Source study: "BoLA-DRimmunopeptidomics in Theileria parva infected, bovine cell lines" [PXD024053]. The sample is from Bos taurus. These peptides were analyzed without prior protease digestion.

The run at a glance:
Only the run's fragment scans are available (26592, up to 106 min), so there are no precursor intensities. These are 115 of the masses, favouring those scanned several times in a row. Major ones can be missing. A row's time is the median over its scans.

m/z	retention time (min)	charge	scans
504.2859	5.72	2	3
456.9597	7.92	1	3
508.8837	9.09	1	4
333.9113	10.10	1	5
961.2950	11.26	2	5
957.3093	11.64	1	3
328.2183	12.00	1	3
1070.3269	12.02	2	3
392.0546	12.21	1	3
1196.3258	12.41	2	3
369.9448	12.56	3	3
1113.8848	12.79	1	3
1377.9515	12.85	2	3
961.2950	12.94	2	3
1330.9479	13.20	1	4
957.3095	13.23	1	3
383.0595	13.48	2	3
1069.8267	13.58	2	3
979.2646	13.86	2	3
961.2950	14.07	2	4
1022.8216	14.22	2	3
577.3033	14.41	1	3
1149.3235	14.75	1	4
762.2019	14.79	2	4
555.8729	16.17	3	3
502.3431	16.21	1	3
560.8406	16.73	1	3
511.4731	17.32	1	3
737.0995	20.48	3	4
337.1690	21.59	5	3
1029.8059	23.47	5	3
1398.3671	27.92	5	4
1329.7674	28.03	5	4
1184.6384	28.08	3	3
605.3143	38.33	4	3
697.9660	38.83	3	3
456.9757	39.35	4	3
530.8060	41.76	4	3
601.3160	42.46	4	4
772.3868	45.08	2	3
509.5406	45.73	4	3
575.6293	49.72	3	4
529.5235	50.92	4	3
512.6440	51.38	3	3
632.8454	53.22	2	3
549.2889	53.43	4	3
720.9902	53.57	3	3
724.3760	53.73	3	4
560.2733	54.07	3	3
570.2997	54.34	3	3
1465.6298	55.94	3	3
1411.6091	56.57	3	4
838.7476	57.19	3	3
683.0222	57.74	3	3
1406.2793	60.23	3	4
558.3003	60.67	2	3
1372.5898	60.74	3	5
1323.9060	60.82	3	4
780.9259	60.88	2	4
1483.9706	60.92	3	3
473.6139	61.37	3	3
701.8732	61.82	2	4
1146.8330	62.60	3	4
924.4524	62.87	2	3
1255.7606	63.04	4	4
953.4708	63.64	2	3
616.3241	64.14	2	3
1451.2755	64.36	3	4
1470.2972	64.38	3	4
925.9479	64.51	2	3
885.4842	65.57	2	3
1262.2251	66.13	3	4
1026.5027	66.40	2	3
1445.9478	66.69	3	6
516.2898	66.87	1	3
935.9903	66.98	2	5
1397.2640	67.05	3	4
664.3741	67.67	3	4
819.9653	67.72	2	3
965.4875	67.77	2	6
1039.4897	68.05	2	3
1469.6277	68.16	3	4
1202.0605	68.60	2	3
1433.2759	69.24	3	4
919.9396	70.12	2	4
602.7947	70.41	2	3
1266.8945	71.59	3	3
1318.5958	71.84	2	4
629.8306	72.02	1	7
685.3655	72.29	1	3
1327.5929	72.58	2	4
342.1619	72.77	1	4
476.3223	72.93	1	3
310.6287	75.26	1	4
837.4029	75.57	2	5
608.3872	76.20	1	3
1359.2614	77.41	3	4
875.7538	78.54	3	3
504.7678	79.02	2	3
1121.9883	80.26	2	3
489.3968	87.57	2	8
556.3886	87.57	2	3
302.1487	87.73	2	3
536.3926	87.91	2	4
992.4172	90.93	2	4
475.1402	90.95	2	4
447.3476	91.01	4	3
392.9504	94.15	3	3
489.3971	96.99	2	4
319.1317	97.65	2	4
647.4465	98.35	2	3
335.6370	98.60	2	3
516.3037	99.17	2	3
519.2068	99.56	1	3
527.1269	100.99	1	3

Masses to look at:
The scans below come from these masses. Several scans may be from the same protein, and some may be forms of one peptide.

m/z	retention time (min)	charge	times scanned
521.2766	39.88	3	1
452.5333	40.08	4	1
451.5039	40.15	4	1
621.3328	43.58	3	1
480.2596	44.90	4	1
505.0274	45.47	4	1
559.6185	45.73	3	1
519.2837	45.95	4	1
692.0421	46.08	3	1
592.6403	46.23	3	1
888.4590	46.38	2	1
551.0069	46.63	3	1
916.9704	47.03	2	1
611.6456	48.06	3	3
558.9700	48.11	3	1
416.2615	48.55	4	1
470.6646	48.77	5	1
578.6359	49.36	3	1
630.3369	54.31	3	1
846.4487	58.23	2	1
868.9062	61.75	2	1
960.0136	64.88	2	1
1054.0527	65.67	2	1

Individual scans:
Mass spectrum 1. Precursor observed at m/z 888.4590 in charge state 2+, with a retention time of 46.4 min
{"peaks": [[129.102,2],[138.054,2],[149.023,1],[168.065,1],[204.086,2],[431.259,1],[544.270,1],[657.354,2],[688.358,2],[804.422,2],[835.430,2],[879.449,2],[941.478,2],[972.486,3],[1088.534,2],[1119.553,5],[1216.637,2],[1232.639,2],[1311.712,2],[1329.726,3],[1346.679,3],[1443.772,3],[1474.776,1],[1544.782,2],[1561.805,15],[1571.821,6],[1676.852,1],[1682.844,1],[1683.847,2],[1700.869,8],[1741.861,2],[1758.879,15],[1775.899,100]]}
Peak identities:
p	1775.899
y13	1561.805
b14	1700.869
b13	1571.821
y9	1119.553
y8	972.486
y11	1346.679
b11	1329.726
b12	1443.772
y13-NH3	1544.782
y7	835.430
b8	941.478
b10	1216.637
y10	1232.639
b14-NH3	1683.847
b11-H2O	1311.712
p-H2O^2	879.449
b7	804.422
b6	657.354
y6	688.358
b14-H2O	1682.844
b5	544.270
y12	1474.776
Top candidate: VDSKNIFHFKINQEG
Certainty: confident, 99%

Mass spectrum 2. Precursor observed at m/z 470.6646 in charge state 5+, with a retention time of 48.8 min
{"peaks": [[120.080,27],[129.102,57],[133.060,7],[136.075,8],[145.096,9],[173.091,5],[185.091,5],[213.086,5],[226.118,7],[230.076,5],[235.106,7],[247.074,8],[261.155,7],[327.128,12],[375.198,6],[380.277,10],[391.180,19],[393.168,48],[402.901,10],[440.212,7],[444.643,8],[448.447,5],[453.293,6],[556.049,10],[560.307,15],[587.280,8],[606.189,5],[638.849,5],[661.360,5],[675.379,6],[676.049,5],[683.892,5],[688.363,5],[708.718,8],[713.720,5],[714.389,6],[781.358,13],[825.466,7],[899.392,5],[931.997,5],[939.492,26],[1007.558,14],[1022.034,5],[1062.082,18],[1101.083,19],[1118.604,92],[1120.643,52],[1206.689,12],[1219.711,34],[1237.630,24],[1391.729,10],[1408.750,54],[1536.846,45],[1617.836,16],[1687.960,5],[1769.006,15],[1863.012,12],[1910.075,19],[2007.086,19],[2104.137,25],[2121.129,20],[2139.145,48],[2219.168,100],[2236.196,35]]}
Peak identities:
y19-NH3	2219.168
y19^2	1118.604
y12	1408.750
y18	2139.145
y13	1536.846
y19	2236.196
imm(F)	120.080
y18-H2O	2121.129
y16	1910.075
y17-NH3	2007.086
y10	1206.689
internal PDN	327.128
y10^3	402.901
y12-NH3	1391.729
imm(Y)	136.075
internal PDNLF	587.280
b4	440.212
y1	133.060
y2	261.155
y14^2	825.466
y17^3	675.379
y3	375.198
internal DN	230.076
internal PD	213.086
y18^3	713.720
internal PD-CO	185.091
y11^2	661.360
Top candidate: IPDNLFLKSDGRIKYTLNKN
Certainty: confident, 99%

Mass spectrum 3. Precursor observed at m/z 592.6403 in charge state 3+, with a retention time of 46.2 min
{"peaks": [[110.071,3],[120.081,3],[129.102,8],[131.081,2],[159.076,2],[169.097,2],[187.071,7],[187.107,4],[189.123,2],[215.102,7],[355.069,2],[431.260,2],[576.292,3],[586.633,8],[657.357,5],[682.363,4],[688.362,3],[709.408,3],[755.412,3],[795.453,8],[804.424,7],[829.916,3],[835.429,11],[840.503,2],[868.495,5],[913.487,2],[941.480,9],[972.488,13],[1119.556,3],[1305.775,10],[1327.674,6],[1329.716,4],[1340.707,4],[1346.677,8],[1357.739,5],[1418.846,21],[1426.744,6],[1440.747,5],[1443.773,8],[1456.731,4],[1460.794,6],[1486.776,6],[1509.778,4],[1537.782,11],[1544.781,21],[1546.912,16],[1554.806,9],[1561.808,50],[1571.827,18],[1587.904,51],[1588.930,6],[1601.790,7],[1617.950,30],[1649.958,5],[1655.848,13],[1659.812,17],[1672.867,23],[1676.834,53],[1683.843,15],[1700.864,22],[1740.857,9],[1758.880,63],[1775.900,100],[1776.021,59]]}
Same neutral mass as scan 1, in a different charge state and at about the same time. The peaks in common include scan 1's b13, b14, y6, y7, y8, y9, y11 and y13.
Peak identities:
p	1775.900
y14	1676.834
y13	1561.808
a14	1672.867
b14	1700.864
y13-NH3	1544.781
b13	1571.827
y14-NH3	1659.812
b14-NH3	1683.843
y8	972.488
y7	835.429
b13-NH3	1554.806
b8	941.480
y11	1346.677
b12	1443.773
p-H2O^3	586.633
y2-H2O	187.071
b2	215.102
b7	804.424
b12-NH3	1426.744
b6	657.357
a2	187.107
b11	1329.716
imm(F)	120.081
y6	688.362
imm(H)	110.071
y14-H2O^2	829.916
y9	1119.556
a8	913.487
Top candidate: VDSKNIFHFKINQEG
Certainty: confident, 99%
Likely co-fragmented peptide: GTAQIQRLIIAREHIG, 3+, precursor 592.68. Ions: b2 159.076, y2 189.123, y6 682.363, b7 755.412, b8 868.495, y11 1305.775, y13 1546.912, b14 1587.904, y14 1617.950

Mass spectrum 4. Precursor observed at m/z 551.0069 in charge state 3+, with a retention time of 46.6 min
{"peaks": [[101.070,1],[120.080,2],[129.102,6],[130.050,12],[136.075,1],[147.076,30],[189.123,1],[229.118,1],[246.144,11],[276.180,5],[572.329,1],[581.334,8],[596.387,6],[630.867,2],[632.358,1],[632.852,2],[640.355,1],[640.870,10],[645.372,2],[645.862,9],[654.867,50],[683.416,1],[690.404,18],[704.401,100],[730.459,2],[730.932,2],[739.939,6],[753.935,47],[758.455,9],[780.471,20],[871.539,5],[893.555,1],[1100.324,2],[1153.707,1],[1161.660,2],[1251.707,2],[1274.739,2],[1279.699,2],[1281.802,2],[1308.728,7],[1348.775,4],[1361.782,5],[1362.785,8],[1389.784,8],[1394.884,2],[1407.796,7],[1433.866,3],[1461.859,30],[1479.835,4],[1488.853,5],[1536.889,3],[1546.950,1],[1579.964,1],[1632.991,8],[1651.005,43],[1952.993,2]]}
Peak identities:
p	1651.005
y7	780.471
b7	758.455
y5	596.387
b8	871.539
imm(F)	120.080
y12	1394.884
b6	645.372
y11	1281.802
a7	730.459
y6	683.416
a2	101.070
y14	1579.964
y10	1153.707
y8	893.555
Top candidate: AGQLKFIIPSPKRPV
Certainty: probable, 90%

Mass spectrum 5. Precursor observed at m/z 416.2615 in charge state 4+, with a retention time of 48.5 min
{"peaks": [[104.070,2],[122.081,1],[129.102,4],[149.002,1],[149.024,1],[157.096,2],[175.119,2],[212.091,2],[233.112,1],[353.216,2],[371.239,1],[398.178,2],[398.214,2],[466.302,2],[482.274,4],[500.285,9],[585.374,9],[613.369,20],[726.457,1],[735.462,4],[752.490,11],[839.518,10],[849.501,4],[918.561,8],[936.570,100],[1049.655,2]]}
Peak identities:
y8	936.570
b5	613.369
y6	752.490
y7	839.518
a5	585.374
b4	500.285
y8-H2O	918.561
y6-NH3	735.462
b4-H2O	482.274
y1	175.119
y9	1049.655
b3	353.216
b6	726.457
y3	371.239
Top candidate: [-17.0265]-QLKFIIPSPKRPVR
Certainty: confident, 99%

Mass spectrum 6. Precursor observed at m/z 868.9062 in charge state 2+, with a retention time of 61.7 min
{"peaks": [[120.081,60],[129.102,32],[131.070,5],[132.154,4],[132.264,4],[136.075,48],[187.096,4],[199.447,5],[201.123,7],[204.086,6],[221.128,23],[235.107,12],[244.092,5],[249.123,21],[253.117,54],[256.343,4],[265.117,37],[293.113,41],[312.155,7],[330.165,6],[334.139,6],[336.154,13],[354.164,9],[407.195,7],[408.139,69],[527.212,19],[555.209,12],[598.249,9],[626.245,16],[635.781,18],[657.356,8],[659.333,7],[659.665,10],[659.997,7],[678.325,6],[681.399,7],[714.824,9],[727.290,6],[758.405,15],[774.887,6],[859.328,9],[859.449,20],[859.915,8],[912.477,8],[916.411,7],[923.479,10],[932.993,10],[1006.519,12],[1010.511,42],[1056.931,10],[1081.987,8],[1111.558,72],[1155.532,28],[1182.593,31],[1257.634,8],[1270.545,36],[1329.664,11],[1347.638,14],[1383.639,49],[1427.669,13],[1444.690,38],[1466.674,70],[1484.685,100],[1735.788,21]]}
Peak identities:
b13	1484.685
y10	1111.558
b13-H2O	1466.674
b3	408.139
imm(F)	120.081
y2	253.117
b12	1383.639
imm(Y)	136.075
y9	1010.511
b2	293.113
y13	1444.690
a2	265.117
b11	1270.545
y11	1182.593
b10	1155.532
internal TF-CO	221.128
internal TF	249.123
a4	527.212
b11^2	635.781
b5	626.245
y3-H2O	336.154
y13-NH3	1427.669
y2-H2O	235.107
b4	555.209
y12	1329.664
y8	923.479
y3	354.164
a5	598.249
internal DLT-H2O	312.155
b6	727.290
internal DFA	334.139
internal DLT	330.165
Top candidate: YEDFATSNKVDLTFS
Certainty: confident, 99%

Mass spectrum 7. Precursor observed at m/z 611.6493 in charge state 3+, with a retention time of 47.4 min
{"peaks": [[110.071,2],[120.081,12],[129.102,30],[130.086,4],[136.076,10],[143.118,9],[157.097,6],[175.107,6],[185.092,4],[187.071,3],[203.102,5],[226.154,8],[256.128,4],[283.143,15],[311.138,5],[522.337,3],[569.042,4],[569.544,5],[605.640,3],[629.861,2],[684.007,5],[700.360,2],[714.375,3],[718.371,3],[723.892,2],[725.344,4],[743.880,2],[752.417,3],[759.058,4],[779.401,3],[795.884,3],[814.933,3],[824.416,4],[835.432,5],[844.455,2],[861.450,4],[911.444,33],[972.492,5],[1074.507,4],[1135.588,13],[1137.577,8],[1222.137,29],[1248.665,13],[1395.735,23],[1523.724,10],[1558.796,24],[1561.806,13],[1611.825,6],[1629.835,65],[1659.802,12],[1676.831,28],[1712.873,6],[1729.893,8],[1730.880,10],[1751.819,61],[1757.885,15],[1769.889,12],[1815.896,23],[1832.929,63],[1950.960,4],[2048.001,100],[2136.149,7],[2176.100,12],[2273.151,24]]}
Relative to scan 1, the neutral mass is about 57.02 Da heavier. Shared peaks include scan 1's y7, y8 and y13. Shifted by that mass: that scan's b6 to 714.375 (b7 here), b7 to 861.450 (b8 here), b14 to 1757.885 (b15 here).
Peak identities:
p	1832.929
a2	129.102
y14	1676.831
b15	1757.885
y13	1561.806
y14-NH3	1659.802
imm(F)	120.081
a15	1729.893
b14-NH3	1611.825
b2	157.097
y8	972.492
y7	835.432
b8	861.450
y2-H2O	187.071
p-H2O^3	605.640
b7	714.375
b14^2	814.933
imm(H)	110.071
Top candidate: GVDSKNIFHFKINQEG
Certainty: probable, 90%
Likely co-fragmented peptide: TTAYFLYQQQGRLDK, 3+, precursor 611.32. Ions: b2 203.102, y9 1135.588, y10 1248.665, y11 1395.735, y12 1558.796, y13 1629.835, y14 1730.880

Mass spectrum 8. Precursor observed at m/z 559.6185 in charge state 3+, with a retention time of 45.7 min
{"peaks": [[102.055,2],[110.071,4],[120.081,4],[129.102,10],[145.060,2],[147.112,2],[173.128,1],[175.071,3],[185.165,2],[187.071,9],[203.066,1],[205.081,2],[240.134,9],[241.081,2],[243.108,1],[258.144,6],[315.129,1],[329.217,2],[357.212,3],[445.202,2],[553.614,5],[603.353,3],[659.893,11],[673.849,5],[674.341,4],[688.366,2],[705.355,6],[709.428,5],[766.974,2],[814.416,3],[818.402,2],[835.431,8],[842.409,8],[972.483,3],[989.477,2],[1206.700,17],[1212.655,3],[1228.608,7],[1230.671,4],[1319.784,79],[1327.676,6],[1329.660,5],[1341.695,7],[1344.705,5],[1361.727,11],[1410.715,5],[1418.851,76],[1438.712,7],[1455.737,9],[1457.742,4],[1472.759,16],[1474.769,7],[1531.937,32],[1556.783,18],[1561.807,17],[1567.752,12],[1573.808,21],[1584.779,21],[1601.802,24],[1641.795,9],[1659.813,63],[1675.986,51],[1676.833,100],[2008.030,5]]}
Against scan 3, the neutral mass is about 99.07 Da lighter. The peaks in common include scan 3's y6, y7, y8 and y13. Shifted by that mass: that scan's b7 to 705.355 (b6 here), b8 to 842.409 (b7 here), b11 to 1230.671 (b10 here), b12 to 1344.705 (b11 here), b13 to 1472.759 (b12 here).
Peak identities:
p	1676.833
b13	1601.802
a13	1573.808
b13-NH3	1584.779
y13	1561.807
b12	1472.759
b12-NH3	1455.737
y2-H2O	187.071
y7	835.431
b7	842.409
y12	1474.769
b11-NH3	1327.676
b6	705.355
b11	1344.705
p-H2O^3	553.614
y11-NH3	1329.660
y11^2	673.849
y12-NH3	1457.742
imm(H)	110.071
imm(F)	120.081
b10	1230.671
y8	972.483
b10-H2O	1212.655
a2	175.071
a7	814.416
y7-NH3	818.402
y6	688.366
imm(E)	102.055
b8	989.477
b4	445.202
y2	205.081
b2	203.066
y3-H2O	315.129
Top candidate: DSKNIFHFKINQEG
Certainty: confident, 99%

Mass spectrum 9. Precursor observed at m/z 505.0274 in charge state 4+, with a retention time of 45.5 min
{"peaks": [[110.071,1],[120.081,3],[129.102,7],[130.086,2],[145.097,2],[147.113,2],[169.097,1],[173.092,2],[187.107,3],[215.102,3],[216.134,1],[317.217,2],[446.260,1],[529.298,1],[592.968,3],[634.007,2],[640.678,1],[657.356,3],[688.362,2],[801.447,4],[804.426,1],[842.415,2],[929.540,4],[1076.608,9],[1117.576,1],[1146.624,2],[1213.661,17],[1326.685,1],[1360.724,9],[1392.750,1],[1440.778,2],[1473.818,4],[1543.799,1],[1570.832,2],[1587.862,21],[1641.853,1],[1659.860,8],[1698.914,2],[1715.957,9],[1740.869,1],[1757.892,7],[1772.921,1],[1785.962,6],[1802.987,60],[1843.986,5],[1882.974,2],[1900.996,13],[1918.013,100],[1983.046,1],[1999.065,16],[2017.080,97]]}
Relative to scan 1, this peptide measures about 241.18 Da heavier. The peaks in common include that scan's b6 and b7. Shifted by that mass: that scan's y6 to 929.540 (y8 here), y7 to 1076.608 (y9 here), y8 to 1213.661 (y10 here), y9 to 1360.724 (y11 here), y10 to 1473.818 (y12 here).
Peak identities:
y16	1918.013
p	2017.080
y15	1802.987
y13	1587.862
y10	1213.661
y16-NH3	1900.996
y14	1715.957
y9	1076.608
y11	1360.724
y1-H2O	129.102
b15	1757.892
y15-NH3	1785.962
y8	929.540
y7	801.447
y12	1473.818
b2	215.102
imm(F)	120.081
a2	187.107
b6	657.356
y1	147.113
y6	688.362
y3	317.217
y13-NH3	1570.832
y1-NH3	130.086
b15-NH3	1740.869
internal SK	216.134
imm(H)	110.071
y4	446.260
b7	804.426
Top candidate: VDSKNIFHFKINQEGLK
Certainty: confident, 99%

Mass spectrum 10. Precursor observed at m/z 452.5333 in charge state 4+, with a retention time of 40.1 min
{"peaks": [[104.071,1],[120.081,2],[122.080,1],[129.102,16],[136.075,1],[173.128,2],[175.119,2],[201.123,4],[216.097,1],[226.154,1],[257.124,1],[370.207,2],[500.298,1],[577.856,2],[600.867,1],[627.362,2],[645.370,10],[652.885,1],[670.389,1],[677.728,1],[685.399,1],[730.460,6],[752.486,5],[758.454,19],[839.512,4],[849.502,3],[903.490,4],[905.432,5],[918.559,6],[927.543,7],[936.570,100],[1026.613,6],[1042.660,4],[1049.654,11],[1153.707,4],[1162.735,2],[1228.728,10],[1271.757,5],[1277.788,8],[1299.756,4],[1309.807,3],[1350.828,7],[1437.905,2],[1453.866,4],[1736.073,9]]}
Against scan 4, this peptide measures about 156.11 Da heavier. Recurring here: that scan's b6 and b7. Moved by the same mass: that scan's y5 to 752.486 (y6 here), y6 to 839.512 (y7 here), y7 to 936.570 (y8 here), y8 to 1049.654 (y9 here), y10 to 1309.807 (y11 here).
Peak identities:
y8	936.570
b7	758.454
y9	1049.654
b6	645.370
y15	1736.073
a7	730.460
y8-H2O	918.559
y6	752.486
y7	839.512
y11	1309.807
imm(F)	120.081
y10	1162.735
y1	175.119
b4	370.207
y12	1437.905
b6-H2O	627.362
internal PK	226.154
b3	257.124
Top candidate: AGQLKFIIPSPKRPVR
Certainty: confident, 99%

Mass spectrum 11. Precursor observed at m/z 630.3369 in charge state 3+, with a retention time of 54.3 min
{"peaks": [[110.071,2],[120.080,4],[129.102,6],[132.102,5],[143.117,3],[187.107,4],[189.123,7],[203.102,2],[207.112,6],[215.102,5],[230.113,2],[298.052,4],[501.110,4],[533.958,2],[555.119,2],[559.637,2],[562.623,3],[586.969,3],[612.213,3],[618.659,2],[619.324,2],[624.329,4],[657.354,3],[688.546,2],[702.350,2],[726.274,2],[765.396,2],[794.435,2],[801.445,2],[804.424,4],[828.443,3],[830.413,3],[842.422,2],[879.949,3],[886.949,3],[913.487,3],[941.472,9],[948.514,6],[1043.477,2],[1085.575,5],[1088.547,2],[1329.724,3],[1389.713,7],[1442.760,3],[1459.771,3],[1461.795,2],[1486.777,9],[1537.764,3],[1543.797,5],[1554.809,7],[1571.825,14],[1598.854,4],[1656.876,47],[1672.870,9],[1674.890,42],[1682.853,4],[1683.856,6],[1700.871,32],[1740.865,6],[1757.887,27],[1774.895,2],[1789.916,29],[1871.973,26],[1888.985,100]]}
Compared with scan 1, the neutral mass is about 113.09 Da heavier. The peaks in common include that scan's b6, b7, b8, b11, b13 and b14. Shifted by that mass: scan 1's y6 to 801.445 (y7 here), y7 to 948.514 (y8 here), y8 to 1085.575 (y9 here), y11 to 1459.771 (y12 here), y13 to 1674.890 (y14 here).
Peak identities:
p	1888.985
y14-H2O	1656.876
y14	1674.890
b14	1700.871
y15	1789.916
b15	1757.887
b13	1571.825
a14	1672.870
b8	941.472
y2	189.123
b13-NH3	1554.809
y8	948.514
b14-NH3	1683.856
b15-NH3	1740.865
b2	215.102
y9	1085.575
y1	132.102
a2	187.107
b7	804.424
p-H2O^3	624.329
b14-H2O	1682.853
imm(F)	120.080
b11	1329.724
y12	1459.771
y15-NH3^2	886.949
a8	913.487
b6	657.354
imm(H)	110.071
b9	1088.547
b14-NH3^2	842.422
y7	801.445
y13^2	794.435
Top candidate: VDSKNIFHFKINQEGL
Certainty: confident, 99%

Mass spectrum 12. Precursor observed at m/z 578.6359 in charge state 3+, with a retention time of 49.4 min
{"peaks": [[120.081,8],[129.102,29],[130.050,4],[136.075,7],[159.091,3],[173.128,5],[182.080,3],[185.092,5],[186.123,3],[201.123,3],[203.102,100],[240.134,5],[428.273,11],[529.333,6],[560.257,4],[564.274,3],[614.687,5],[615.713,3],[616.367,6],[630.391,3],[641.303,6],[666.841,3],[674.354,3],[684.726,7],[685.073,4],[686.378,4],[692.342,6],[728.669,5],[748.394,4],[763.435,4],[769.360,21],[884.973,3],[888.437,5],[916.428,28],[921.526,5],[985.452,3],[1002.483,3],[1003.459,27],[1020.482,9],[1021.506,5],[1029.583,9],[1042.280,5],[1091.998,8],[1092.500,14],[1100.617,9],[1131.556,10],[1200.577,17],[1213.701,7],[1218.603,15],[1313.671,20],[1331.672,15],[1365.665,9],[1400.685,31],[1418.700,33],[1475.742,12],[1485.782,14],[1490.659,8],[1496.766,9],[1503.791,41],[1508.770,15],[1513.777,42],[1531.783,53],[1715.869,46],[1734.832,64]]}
Peak identities:
y2	203.102
b13	1531.783
b13-H2O	1513.777
a13	1503.791
b12	1418.700
b12-H2O	1400.685
b7	916.428
b8	1003.459
b6	769.360
b11-H2O	1313.671
b10-H2O	1200.577
b11	1331.672
b9	1131.556
imm(F)	120.081
imm(Y)	136.075
b5	641.303
a7	888.437
internal SI-CO	173.128
y2-H2O	185.092
internal SI	201.123
b8-H2O	985.452
Top candidate: FSRSYQFSKSISLPS
Certainty: confident, 99%

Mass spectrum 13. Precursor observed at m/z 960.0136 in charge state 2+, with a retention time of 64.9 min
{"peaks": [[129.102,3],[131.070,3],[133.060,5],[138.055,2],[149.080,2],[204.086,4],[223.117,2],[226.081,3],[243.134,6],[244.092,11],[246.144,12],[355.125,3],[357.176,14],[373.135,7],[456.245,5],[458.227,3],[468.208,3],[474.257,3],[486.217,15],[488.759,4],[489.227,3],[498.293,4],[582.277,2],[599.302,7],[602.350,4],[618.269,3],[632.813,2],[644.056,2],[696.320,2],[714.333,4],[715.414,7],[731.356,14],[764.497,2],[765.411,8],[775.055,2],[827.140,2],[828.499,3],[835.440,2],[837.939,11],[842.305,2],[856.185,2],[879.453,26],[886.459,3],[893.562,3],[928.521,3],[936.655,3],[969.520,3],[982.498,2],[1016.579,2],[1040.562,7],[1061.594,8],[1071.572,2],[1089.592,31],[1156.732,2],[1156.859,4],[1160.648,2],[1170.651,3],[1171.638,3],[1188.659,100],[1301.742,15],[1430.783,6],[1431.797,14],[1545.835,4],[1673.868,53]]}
Peak identities:
b11	1188.659
b15	1673.868
b10	1089.592
b8	879.453
internal LENE	486.217
b12	1301.742
y6	731.356
y3-H2O	357.176
y2	246.144
internal EN	244.092
a10	1061.594
b7	765.411
internal ENE	373.135
y9	1040.562
b13	1430.783
internal LE	243.134
b5-H2O	456.245
y1	133.060
b6	602.350
y6-NH3	714.333
b9^2	488.759
b11-NH3	1171.638
y5	618.269
b5	474.257
b11-H2O	1170.651
y4	489.227
internal EN-H2O	226.081
internal ENE-H2O	355.125
b10-H2O	1071.572
Top candidate: ATTSLKYNPLVLENELN
Certainty: confident, 99%

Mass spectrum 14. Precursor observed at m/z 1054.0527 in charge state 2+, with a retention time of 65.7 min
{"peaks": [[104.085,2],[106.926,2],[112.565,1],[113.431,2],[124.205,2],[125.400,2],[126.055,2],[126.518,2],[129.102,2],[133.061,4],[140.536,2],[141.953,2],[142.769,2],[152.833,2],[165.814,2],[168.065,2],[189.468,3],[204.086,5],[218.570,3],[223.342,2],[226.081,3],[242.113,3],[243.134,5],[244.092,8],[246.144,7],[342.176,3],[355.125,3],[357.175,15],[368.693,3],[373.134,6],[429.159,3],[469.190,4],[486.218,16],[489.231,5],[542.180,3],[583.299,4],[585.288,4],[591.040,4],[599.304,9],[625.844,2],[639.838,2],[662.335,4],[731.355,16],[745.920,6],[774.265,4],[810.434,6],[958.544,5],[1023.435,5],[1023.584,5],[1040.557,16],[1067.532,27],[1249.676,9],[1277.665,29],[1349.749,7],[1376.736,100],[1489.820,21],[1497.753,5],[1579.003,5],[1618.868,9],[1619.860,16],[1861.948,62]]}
Relative to scan 13, the neutral mass is about 188.08 Da heavier. The peaks in common include that scan's y1, y2, y4, y6 and y9. Shifted by that mass: that scan's b5 to 662.335 (b7 here), b8 to 1067.532 (b10 here), b10 to 1277.665 (b12 here), b11 to 1376.736 (b13 here), b12 to 1489.820 (b14 here).
Peak identities:
b13	1376.736
b17	1861.948
b12	1277.665
b10	1067.532
b14	1489.820
internal LENE	486.218
y9	1040.557
y6	731.355
b15 isotope	1619.860
y3-H2O	357.175
a12	1249.676
b15	1618.868
internal EN	244.092
y2	246.144
internal ENE	373.134
internal LE	243.134
y4	489.231
y1	133.061
b7	662.335
internal ENE-H2O	355.125
internal EN-H2O	226.081
b3-H2O	242.113
Top candidate: TSATTSLKYNPLVLENELN
Certainty: probable, 90%

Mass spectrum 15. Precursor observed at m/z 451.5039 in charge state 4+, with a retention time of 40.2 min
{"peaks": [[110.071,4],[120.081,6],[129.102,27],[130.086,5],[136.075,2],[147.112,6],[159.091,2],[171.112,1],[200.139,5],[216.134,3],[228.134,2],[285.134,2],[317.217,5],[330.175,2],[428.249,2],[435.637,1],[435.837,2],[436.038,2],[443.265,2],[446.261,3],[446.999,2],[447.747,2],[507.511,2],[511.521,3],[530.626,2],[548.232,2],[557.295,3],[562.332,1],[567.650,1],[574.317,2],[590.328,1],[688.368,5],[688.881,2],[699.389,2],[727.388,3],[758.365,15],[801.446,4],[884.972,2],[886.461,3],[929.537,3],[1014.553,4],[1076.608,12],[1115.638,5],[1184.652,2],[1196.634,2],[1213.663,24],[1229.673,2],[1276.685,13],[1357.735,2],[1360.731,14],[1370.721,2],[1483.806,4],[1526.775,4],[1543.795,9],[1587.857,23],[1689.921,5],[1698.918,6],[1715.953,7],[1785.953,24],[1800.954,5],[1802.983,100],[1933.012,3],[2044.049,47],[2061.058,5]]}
Compared with scan 9, the neutral mass is about 214.09 Da lighter. The peaks in common include scan 9's y4, y7, y8, y9, y10, y11, y13 and y14. Shifted by that mass: that scan's b7 to 590.328 (b5 here), b15 to 1543.795 (b13 here).
Peak identities:
p	1802.983
y1-H2O	129.102
y10	1213.663
y13	1587.857
y11	1360.731
y9	1076.608
b13	1543.795
y14	1715.953
y1	147.112
imm(F)	120.081
y14-NH3	1698.918
y3	317.217
b9	1115.638
y1-NH3	130.086
y7	801.446
b13-NH3	1526.775
imm(H)	110.071
b2	216.134
y4	446.261
b6	727.388
y8	929.537
y5-NH3	557.295
y5	574.317
p-H2O^4	446.999
y10-NH3	1196.634
y4-H2O	428.249
b11	1357.735
a6	699.389
b3	330.175
b10	1229.673
a5	562.332
b5	590.328
Top candidate: SKNIFHFKINQEGLK
Certainty: confident, 99%

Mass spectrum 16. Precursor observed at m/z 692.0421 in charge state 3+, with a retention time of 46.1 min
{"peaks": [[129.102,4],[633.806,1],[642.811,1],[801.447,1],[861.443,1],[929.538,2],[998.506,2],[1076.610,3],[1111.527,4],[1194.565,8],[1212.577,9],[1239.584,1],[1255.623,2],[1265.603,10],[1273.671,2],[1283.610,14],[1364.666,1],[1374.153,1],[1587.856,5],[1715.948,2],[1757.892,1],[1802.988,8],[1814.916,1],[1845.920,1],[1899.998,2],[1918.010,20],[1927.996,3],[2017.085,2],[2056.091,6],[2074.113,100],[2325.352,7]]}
Compared with scan 9, the neutral mass is about 57.02 Da heavier. Recurring here: that scan's y7, y8, y9, y13, y14, y15 and y16. Shifted by that mass: scan 9's b7 to 861.443 (b8 here), b15 to 1814.916 (b16 here).
Peak identities:
p	2074.113
y16	1918.010
y15	1802.988
y13	1587.856
a2	129.102
y9	1076.610
b17	1927.996
y14	1715.948
b11	1273.671
b9	998.506
y8	929.538
y16-H2O	1899.998
y17	2017.085
b16	1814.916
y7	801.447
b8	861.443
b15	1757.892
Top candidate: GVDSKNIFHFKINQEGLK
Certainty: confident, 99%

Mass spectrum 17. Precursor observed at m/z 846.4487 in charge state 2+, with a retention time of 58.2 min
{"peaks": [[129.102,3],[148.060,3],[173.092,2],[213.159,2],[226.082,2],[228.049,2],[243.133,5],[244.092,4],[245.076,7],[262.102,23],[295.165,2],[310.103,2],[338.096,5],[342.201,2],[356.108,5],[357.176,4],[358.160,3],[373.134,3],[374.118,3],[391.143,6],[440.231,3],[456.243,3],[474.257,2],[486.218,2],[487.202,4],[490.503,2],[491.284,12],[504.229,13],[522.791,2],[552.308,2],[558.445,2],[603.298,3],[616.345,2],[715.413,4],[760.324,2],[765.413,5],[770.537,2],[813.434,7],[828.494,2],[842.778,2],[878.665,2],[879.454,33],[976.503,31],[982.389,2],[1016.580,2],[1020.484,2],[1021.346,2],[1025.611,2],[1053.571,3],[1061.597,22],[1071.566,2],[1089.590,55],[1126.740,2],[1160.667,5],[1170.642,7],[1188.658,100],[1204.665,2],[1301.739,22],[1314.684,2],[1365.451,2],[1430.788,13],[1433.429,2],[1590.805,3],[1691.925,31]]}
Against scan 13, this peptide measures about 227.13 Da lighter. Recurring here: scan 13's b5, b7, b8, b10, b11, b12 and b13. Moved by the same mass: that scan's y4 to 262.102 (y2 here), y5 to 391.143 (y3 here), y6 to 504.229 (y4 here), y9 to 813.434 (y7 here).
Peak identities:
b11	1188.658
b10	1089.590
b8	879.454
b9	976.503
y2	262.102
b12	1301.739
a10	1061.597
y4	504.229
b13	1430.788
b11-H2O	1170.642
y7	813.434
y2-NH3	245.076
y3	391.143
internal LE	243.133
b7	765.413
a11	1160.667
internal LEN	357.176
y4-NH3	487.202
y2-H2O	244.092
y3-NH3	374.118
y3-H2O	373.134
b8^2	440.231
y5	603.298
b5-H2O	456.243
y1	148.060
b5	474.257
y4-H2O	486.218
y11-NH3	1314.684
b2	173.092
internal VLE	342.201
internal LV	213.159
Top candidate: ATTSLKYNPLVLENE
Certainty: confident, 99%

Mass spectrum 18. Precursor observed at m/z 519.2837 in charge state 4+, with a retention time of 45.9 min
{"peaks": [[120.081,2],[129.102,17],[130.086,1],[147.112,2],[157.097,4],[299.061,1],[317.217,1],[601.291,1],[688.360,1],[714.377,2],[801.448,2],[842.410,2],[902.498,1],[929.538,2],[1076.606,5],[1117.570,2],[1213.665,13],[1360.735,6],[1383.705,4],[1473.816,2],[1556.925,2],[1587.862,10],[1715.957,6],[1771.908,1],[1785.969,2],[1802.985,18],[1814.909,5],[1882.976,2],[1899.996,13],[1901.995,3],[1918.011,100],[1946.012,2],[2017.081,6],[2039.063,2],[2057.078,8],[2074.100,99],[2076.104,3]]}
The same neutral mass as scan 16, in a different charge state and at about the same time. Recurring here: scan 16's y7, y8, y9, y13, y14, y15, y16 and y17.
Peak identities:
y16	1918.011
p	2074.100
y15	1802.985
a2	129.102
y10	1213.665
y16-H2O	1899.996
y13	1587.862
y14	1715.957
y17	2017.081
y11	1360.735
y9	1076.606
b16	1814.909
b2	157.097
b7	714.377
y8	929.538
y7	801.448
imm(F)	120.081
y15-NH3	1785.969
y12	1473.816
y1	147.112
y6	688.360
y3	317.217
b6	601.291
y1-NH3	130.086
Top candidate: GVDSKNIFHFKINQEGLK
Certainty: confident, 99%

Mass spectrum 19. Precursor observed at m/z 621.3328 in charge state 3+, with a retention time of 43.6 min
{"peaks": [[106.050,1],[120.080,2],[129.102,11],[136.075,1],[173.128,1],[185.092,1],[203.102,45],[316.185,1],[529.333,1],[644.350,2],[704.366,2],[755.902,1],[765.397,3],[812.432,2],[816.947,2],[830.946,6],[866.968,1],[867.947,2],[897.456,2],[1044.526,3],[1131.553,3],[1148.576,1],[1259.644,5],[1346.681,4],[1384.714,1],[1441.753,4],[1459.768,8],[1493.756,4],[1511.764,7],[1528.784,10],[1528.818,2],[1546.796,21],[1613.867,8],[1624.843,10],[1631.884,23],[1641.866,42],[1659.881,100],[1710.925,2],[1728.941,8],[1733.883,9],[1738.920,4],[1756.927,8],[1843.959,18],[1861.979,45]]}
Relative to scan 12, the neutral mass is about 128.09 Da heavier. Shared peaks include scan 12's y2. Shifted by that mass: scan 12's b6 to 897.456 (b7 here), b7 to 1044.526 (b8 here), b8 to 1131.553 (b9 here), b9 to 1259.644 (b10 here), b11 to 1459.768 (b12 here).
Peak identities:
b14	1659.881
p	1861.979
y2	203.102
b14-H2O	1641.866
a14	1631.884
b13	1546.796
b13-H2O	1528.784
y15	1733.883
b12	1459.768
b15	1756.927
a15	1728.941
b10	1259.644
b11	1346.681
b15-H2O	1738.920
b12-H2O	1441.753
b9	1131.553
b8	1044.526
b7	897.456
imm(F)	120.080
y3	316.185
y1	106.050
imm(Y)	136.075
y2-H2O	185.092
Top candidate: KFSRSYQFSKSISLPS
Certainty: confident, 99%

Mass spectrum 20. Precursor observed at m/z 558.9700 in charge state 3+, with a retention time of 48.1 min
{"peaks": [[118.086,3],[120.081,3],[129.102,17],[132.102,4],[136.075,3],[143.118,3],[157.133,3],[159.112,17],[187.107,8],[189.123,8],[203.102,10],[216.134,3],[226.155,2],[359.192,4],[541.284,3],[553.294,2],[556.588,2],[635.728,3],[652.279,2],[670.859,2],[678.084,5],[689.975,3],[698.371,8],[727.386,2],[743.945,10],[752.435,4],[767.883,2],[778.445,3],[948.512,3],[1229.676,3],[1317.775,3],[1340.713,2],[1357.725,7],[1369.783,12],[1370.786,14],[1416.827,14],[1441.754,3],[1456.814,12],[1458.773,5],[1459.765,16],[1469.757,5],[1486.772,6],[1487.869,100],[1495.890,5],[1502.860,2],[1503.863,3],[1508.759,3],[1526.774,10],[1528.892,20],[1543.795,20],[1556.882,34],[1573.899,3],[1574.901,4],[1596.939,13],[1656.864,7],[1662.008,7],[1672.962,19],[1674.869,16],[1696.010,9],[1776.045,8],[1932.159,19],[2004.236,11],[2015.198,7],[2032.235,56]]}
Against scan 15, this peptide measures about 128.10 Da lighter. The peaks in common include scan 15's b2, b6, b10, b11 and b13. Shifted by that mass: scan 15's y3 to 189.123 (y2 here), y9 to 948.512 (y8 here), y13 to 1459.765 (y12 here).
Peak identities:
b13	1543.795
y12	1459.765
b13-NH3	1526.774
y2	189.123
b11	1357.725
b12	1486.772
a12	1458.773
b12-NH3	1469.757
y1	132.102
b2	216.134
b10	1229.676
y12-H2O	1441.754
imm(F)	120.081
y8	948.512
p-NH3^3	553.294
b6	727.386
b11-NH3^2	670.859
b11-NH3	1340.713
Top candidate: SKNIFHFKINQEGL
Certainty: probable, 90%

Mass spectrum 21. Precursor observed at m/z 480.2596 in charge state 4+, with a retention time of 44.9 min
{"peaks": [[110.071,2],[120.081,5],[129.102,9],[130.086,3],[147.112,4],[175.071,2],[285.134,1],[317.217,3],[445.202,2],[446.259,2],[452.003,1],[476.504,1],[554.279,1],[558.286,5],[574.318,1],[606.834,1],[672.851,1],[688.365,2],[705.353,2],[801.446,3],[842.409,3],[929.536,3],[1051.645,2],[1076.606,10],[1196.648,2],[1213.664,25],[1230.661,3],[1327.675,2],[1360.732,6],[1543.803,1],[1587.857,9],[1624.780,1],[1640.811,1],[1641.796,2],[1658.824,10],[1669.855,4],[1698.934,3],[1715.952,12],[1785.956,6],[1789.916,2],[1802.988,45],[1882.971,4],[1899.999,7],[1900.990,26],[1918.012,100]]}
Against scan 9, this peptide measures about 99.07 Da lighter. The peaks in common include scan 9's y7, y8, y9, y10, y11, y13, y14 and y15. Shifted by that mass: scan 9's b6 to 558.286 (b5 here), b7 to 705.353 (b6 here), b15 to 1658.824 (b14 here).
Peak identities:
p	1918.012
y15	1802.988
y10	1213.664
y14	1715.952
b14	1658.824
y9	1076.606
y1-H2O	129.102
y13	1587.857
y15-NH3	1785.956
y11	1360.732
b5	558.286
imm(F)	120.081
y1	147.112
y14-NH3	1698.934
y8	929.536
b10	1230.661
y3	317.217
b7	842.409
y1-NH3	130.086
y7	801.446
imm(H)	110.071
y10-NH3	1196.648
b11-NH3	1327.675
y6	688.365
a2	175.071
b14-NH3	1641.796
y4	446.259
b4	445.202
b6	705.353
y5	574.318
b14-H2O	1640.811
b10-H2O^2	606.834
internal FH	285.134
b11^2	672.851
Top candidate: DSKNIFHFKINQEGLK
Certainty: confident, 99%

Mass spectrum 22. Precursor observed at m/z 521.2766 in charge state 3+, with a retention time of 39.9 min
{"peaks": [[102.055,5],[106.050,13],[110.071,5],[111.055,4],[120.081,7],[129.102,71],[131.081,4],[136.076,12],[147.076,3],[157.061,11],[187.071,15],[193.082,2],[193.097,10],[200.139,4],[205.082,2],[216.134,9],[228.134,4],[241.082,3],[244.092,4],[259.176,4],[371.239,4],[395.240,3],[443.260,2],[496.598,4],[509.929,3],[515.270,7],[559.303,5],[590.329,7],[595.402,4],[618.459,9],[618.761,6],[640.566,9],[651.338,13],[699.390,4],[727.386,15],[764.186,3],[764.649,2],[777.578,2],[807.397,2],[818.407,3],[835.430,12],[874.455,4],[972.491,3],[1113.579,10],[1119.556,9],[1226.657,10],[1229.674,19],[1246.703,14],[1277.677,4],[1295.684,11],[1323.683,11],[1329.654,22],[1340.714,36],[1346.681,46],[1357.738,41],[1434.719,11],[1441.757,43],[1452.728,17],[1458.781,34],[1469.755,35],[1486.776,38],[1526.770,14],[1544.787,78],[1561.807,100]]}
Relative to scan 20, this peptide measures about 113.08 Da lighter. Recurring here: scan 20's b2, b6, b10, b11 and b12. Shifted by that mass: that scan's y8 to 835.430 (y7 here), y12 to 1346.681 (y11 here).
Peak identities:
p	1561.807
y11	1346.681
b11	1357.738
b12	1486.776
b11-NH3	1340.714
b12-NH3	1469.755
a12	1458.781
y11-NH3	1329.654
b10	1229.674
y2-H2O	187.071
b6	727.386
y7	835.430
b2	216.134
y9	1119.556
imm(F)	120.081
p-H2O^3	515.270
b5	590.329
imm(H)	110.071
imm(E)	102.055
a6	699.390
b7	874.455
y7-NH3	818.407
y8	972.491
y2	205.082
b4	443.260
Top candidate: SKNIFHFKINQEG
Certainty: confident, 99%

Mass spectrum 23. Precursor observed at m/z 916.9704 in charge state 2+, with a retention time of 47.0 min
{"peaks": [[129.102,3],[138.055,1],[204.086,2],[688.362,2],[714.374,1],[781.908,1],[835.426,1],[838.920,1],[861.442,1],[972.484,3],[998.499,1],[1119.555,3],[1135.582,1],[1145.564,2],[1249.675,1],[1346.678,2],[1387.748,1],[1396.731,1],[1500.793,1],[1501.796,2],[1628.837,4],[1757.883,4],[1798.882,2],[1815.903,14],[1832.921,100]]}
The same neutral mass as scan 7, in a different charge state and at about the same time. Recurring here: that scan's b7, b8, b15, y7 and y8.
Peak identities:
p	1832.921
b15	1757.883
b14	1628.837
a2	129.102
y8	972.484
y9	1119.555
b10	1145.564
y11	1346.678
y6	688.362
b9	998.499
y7	835.426
b13	1500.793
b8	861.442
y14^2	838.920
b7	714.374
Top candidate: GVDSKNIFHFKINQEG
Certainty: confident, 99%

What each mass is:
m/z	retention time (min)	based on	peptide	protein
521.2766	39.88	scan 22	SKNIFHFKINQEG	APOB
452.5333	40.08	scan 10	AGQLKFIIPSPKRPVR	APOB
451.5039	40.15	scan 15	SKNIFHFKINQEGLK	APOB
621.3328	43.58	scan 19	KFSRSYQFSKSISLPS	APOB
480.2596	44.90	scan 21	DSKNIFHFKINQEGLK	APOB
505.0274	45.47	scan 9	VDSKNIFHFKINQEGLK	APOB
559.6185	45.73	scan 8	DSKNIFHFKINQEG	APOB
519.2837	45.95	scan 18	GVDSKNIFHFKINQEGLK	APOB
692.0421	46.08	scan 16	GVDSKNIFHFKINQEGLK	APOB
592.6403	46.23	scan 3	VDSKNIFHFKINQEG	APOB
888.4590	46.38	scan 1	VDSKNIFHFKINQEG	APOB
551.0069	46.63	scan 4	AGQLKFIIPSPKRPV	APOB
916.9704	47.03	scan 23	GVDSKNIFHFKINQEG	APOB
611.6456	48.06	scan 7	GVDSKNIFHFKINQEG	APOB
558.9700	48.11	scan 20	SKNIFHFKINQEGL	APOB
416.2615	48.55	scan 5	[-17.0265]-QLKFIIPSPKRPVR	APOB
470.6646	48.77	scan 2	IPDNLFLKSDGRIKYTLNKN	APOB
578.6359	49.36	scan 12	FSRSYQFSKSISLPS	APOB
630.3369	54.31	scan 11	VDSKNIFHFKINQEGL	APOB
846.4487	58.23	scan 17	ATTSLKYNPLVLENE	APOB
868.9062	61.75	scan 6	YEDFATSNKVDLTFS	APOB
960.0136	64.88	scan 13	ATTSLKYNPLVLENELN	APOB
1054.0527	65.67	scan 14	TSATTSLKYNPLVLENELN	APOB

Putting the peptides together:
- Scans 1, 2, 3, 4, 5, 6, 7, 8, 9, 10, 11, 12, 13, 14, 15, 16, 17, 18, 19, 20, 21, 22 and 23: 20 peptides of Apolipoprotein B (APOB, E1BNR0). These scans cover residues 629-644, 916-931, 1270-1289, 1575-1589, 1651-1669 and 1717-1734 of its 4567 residues.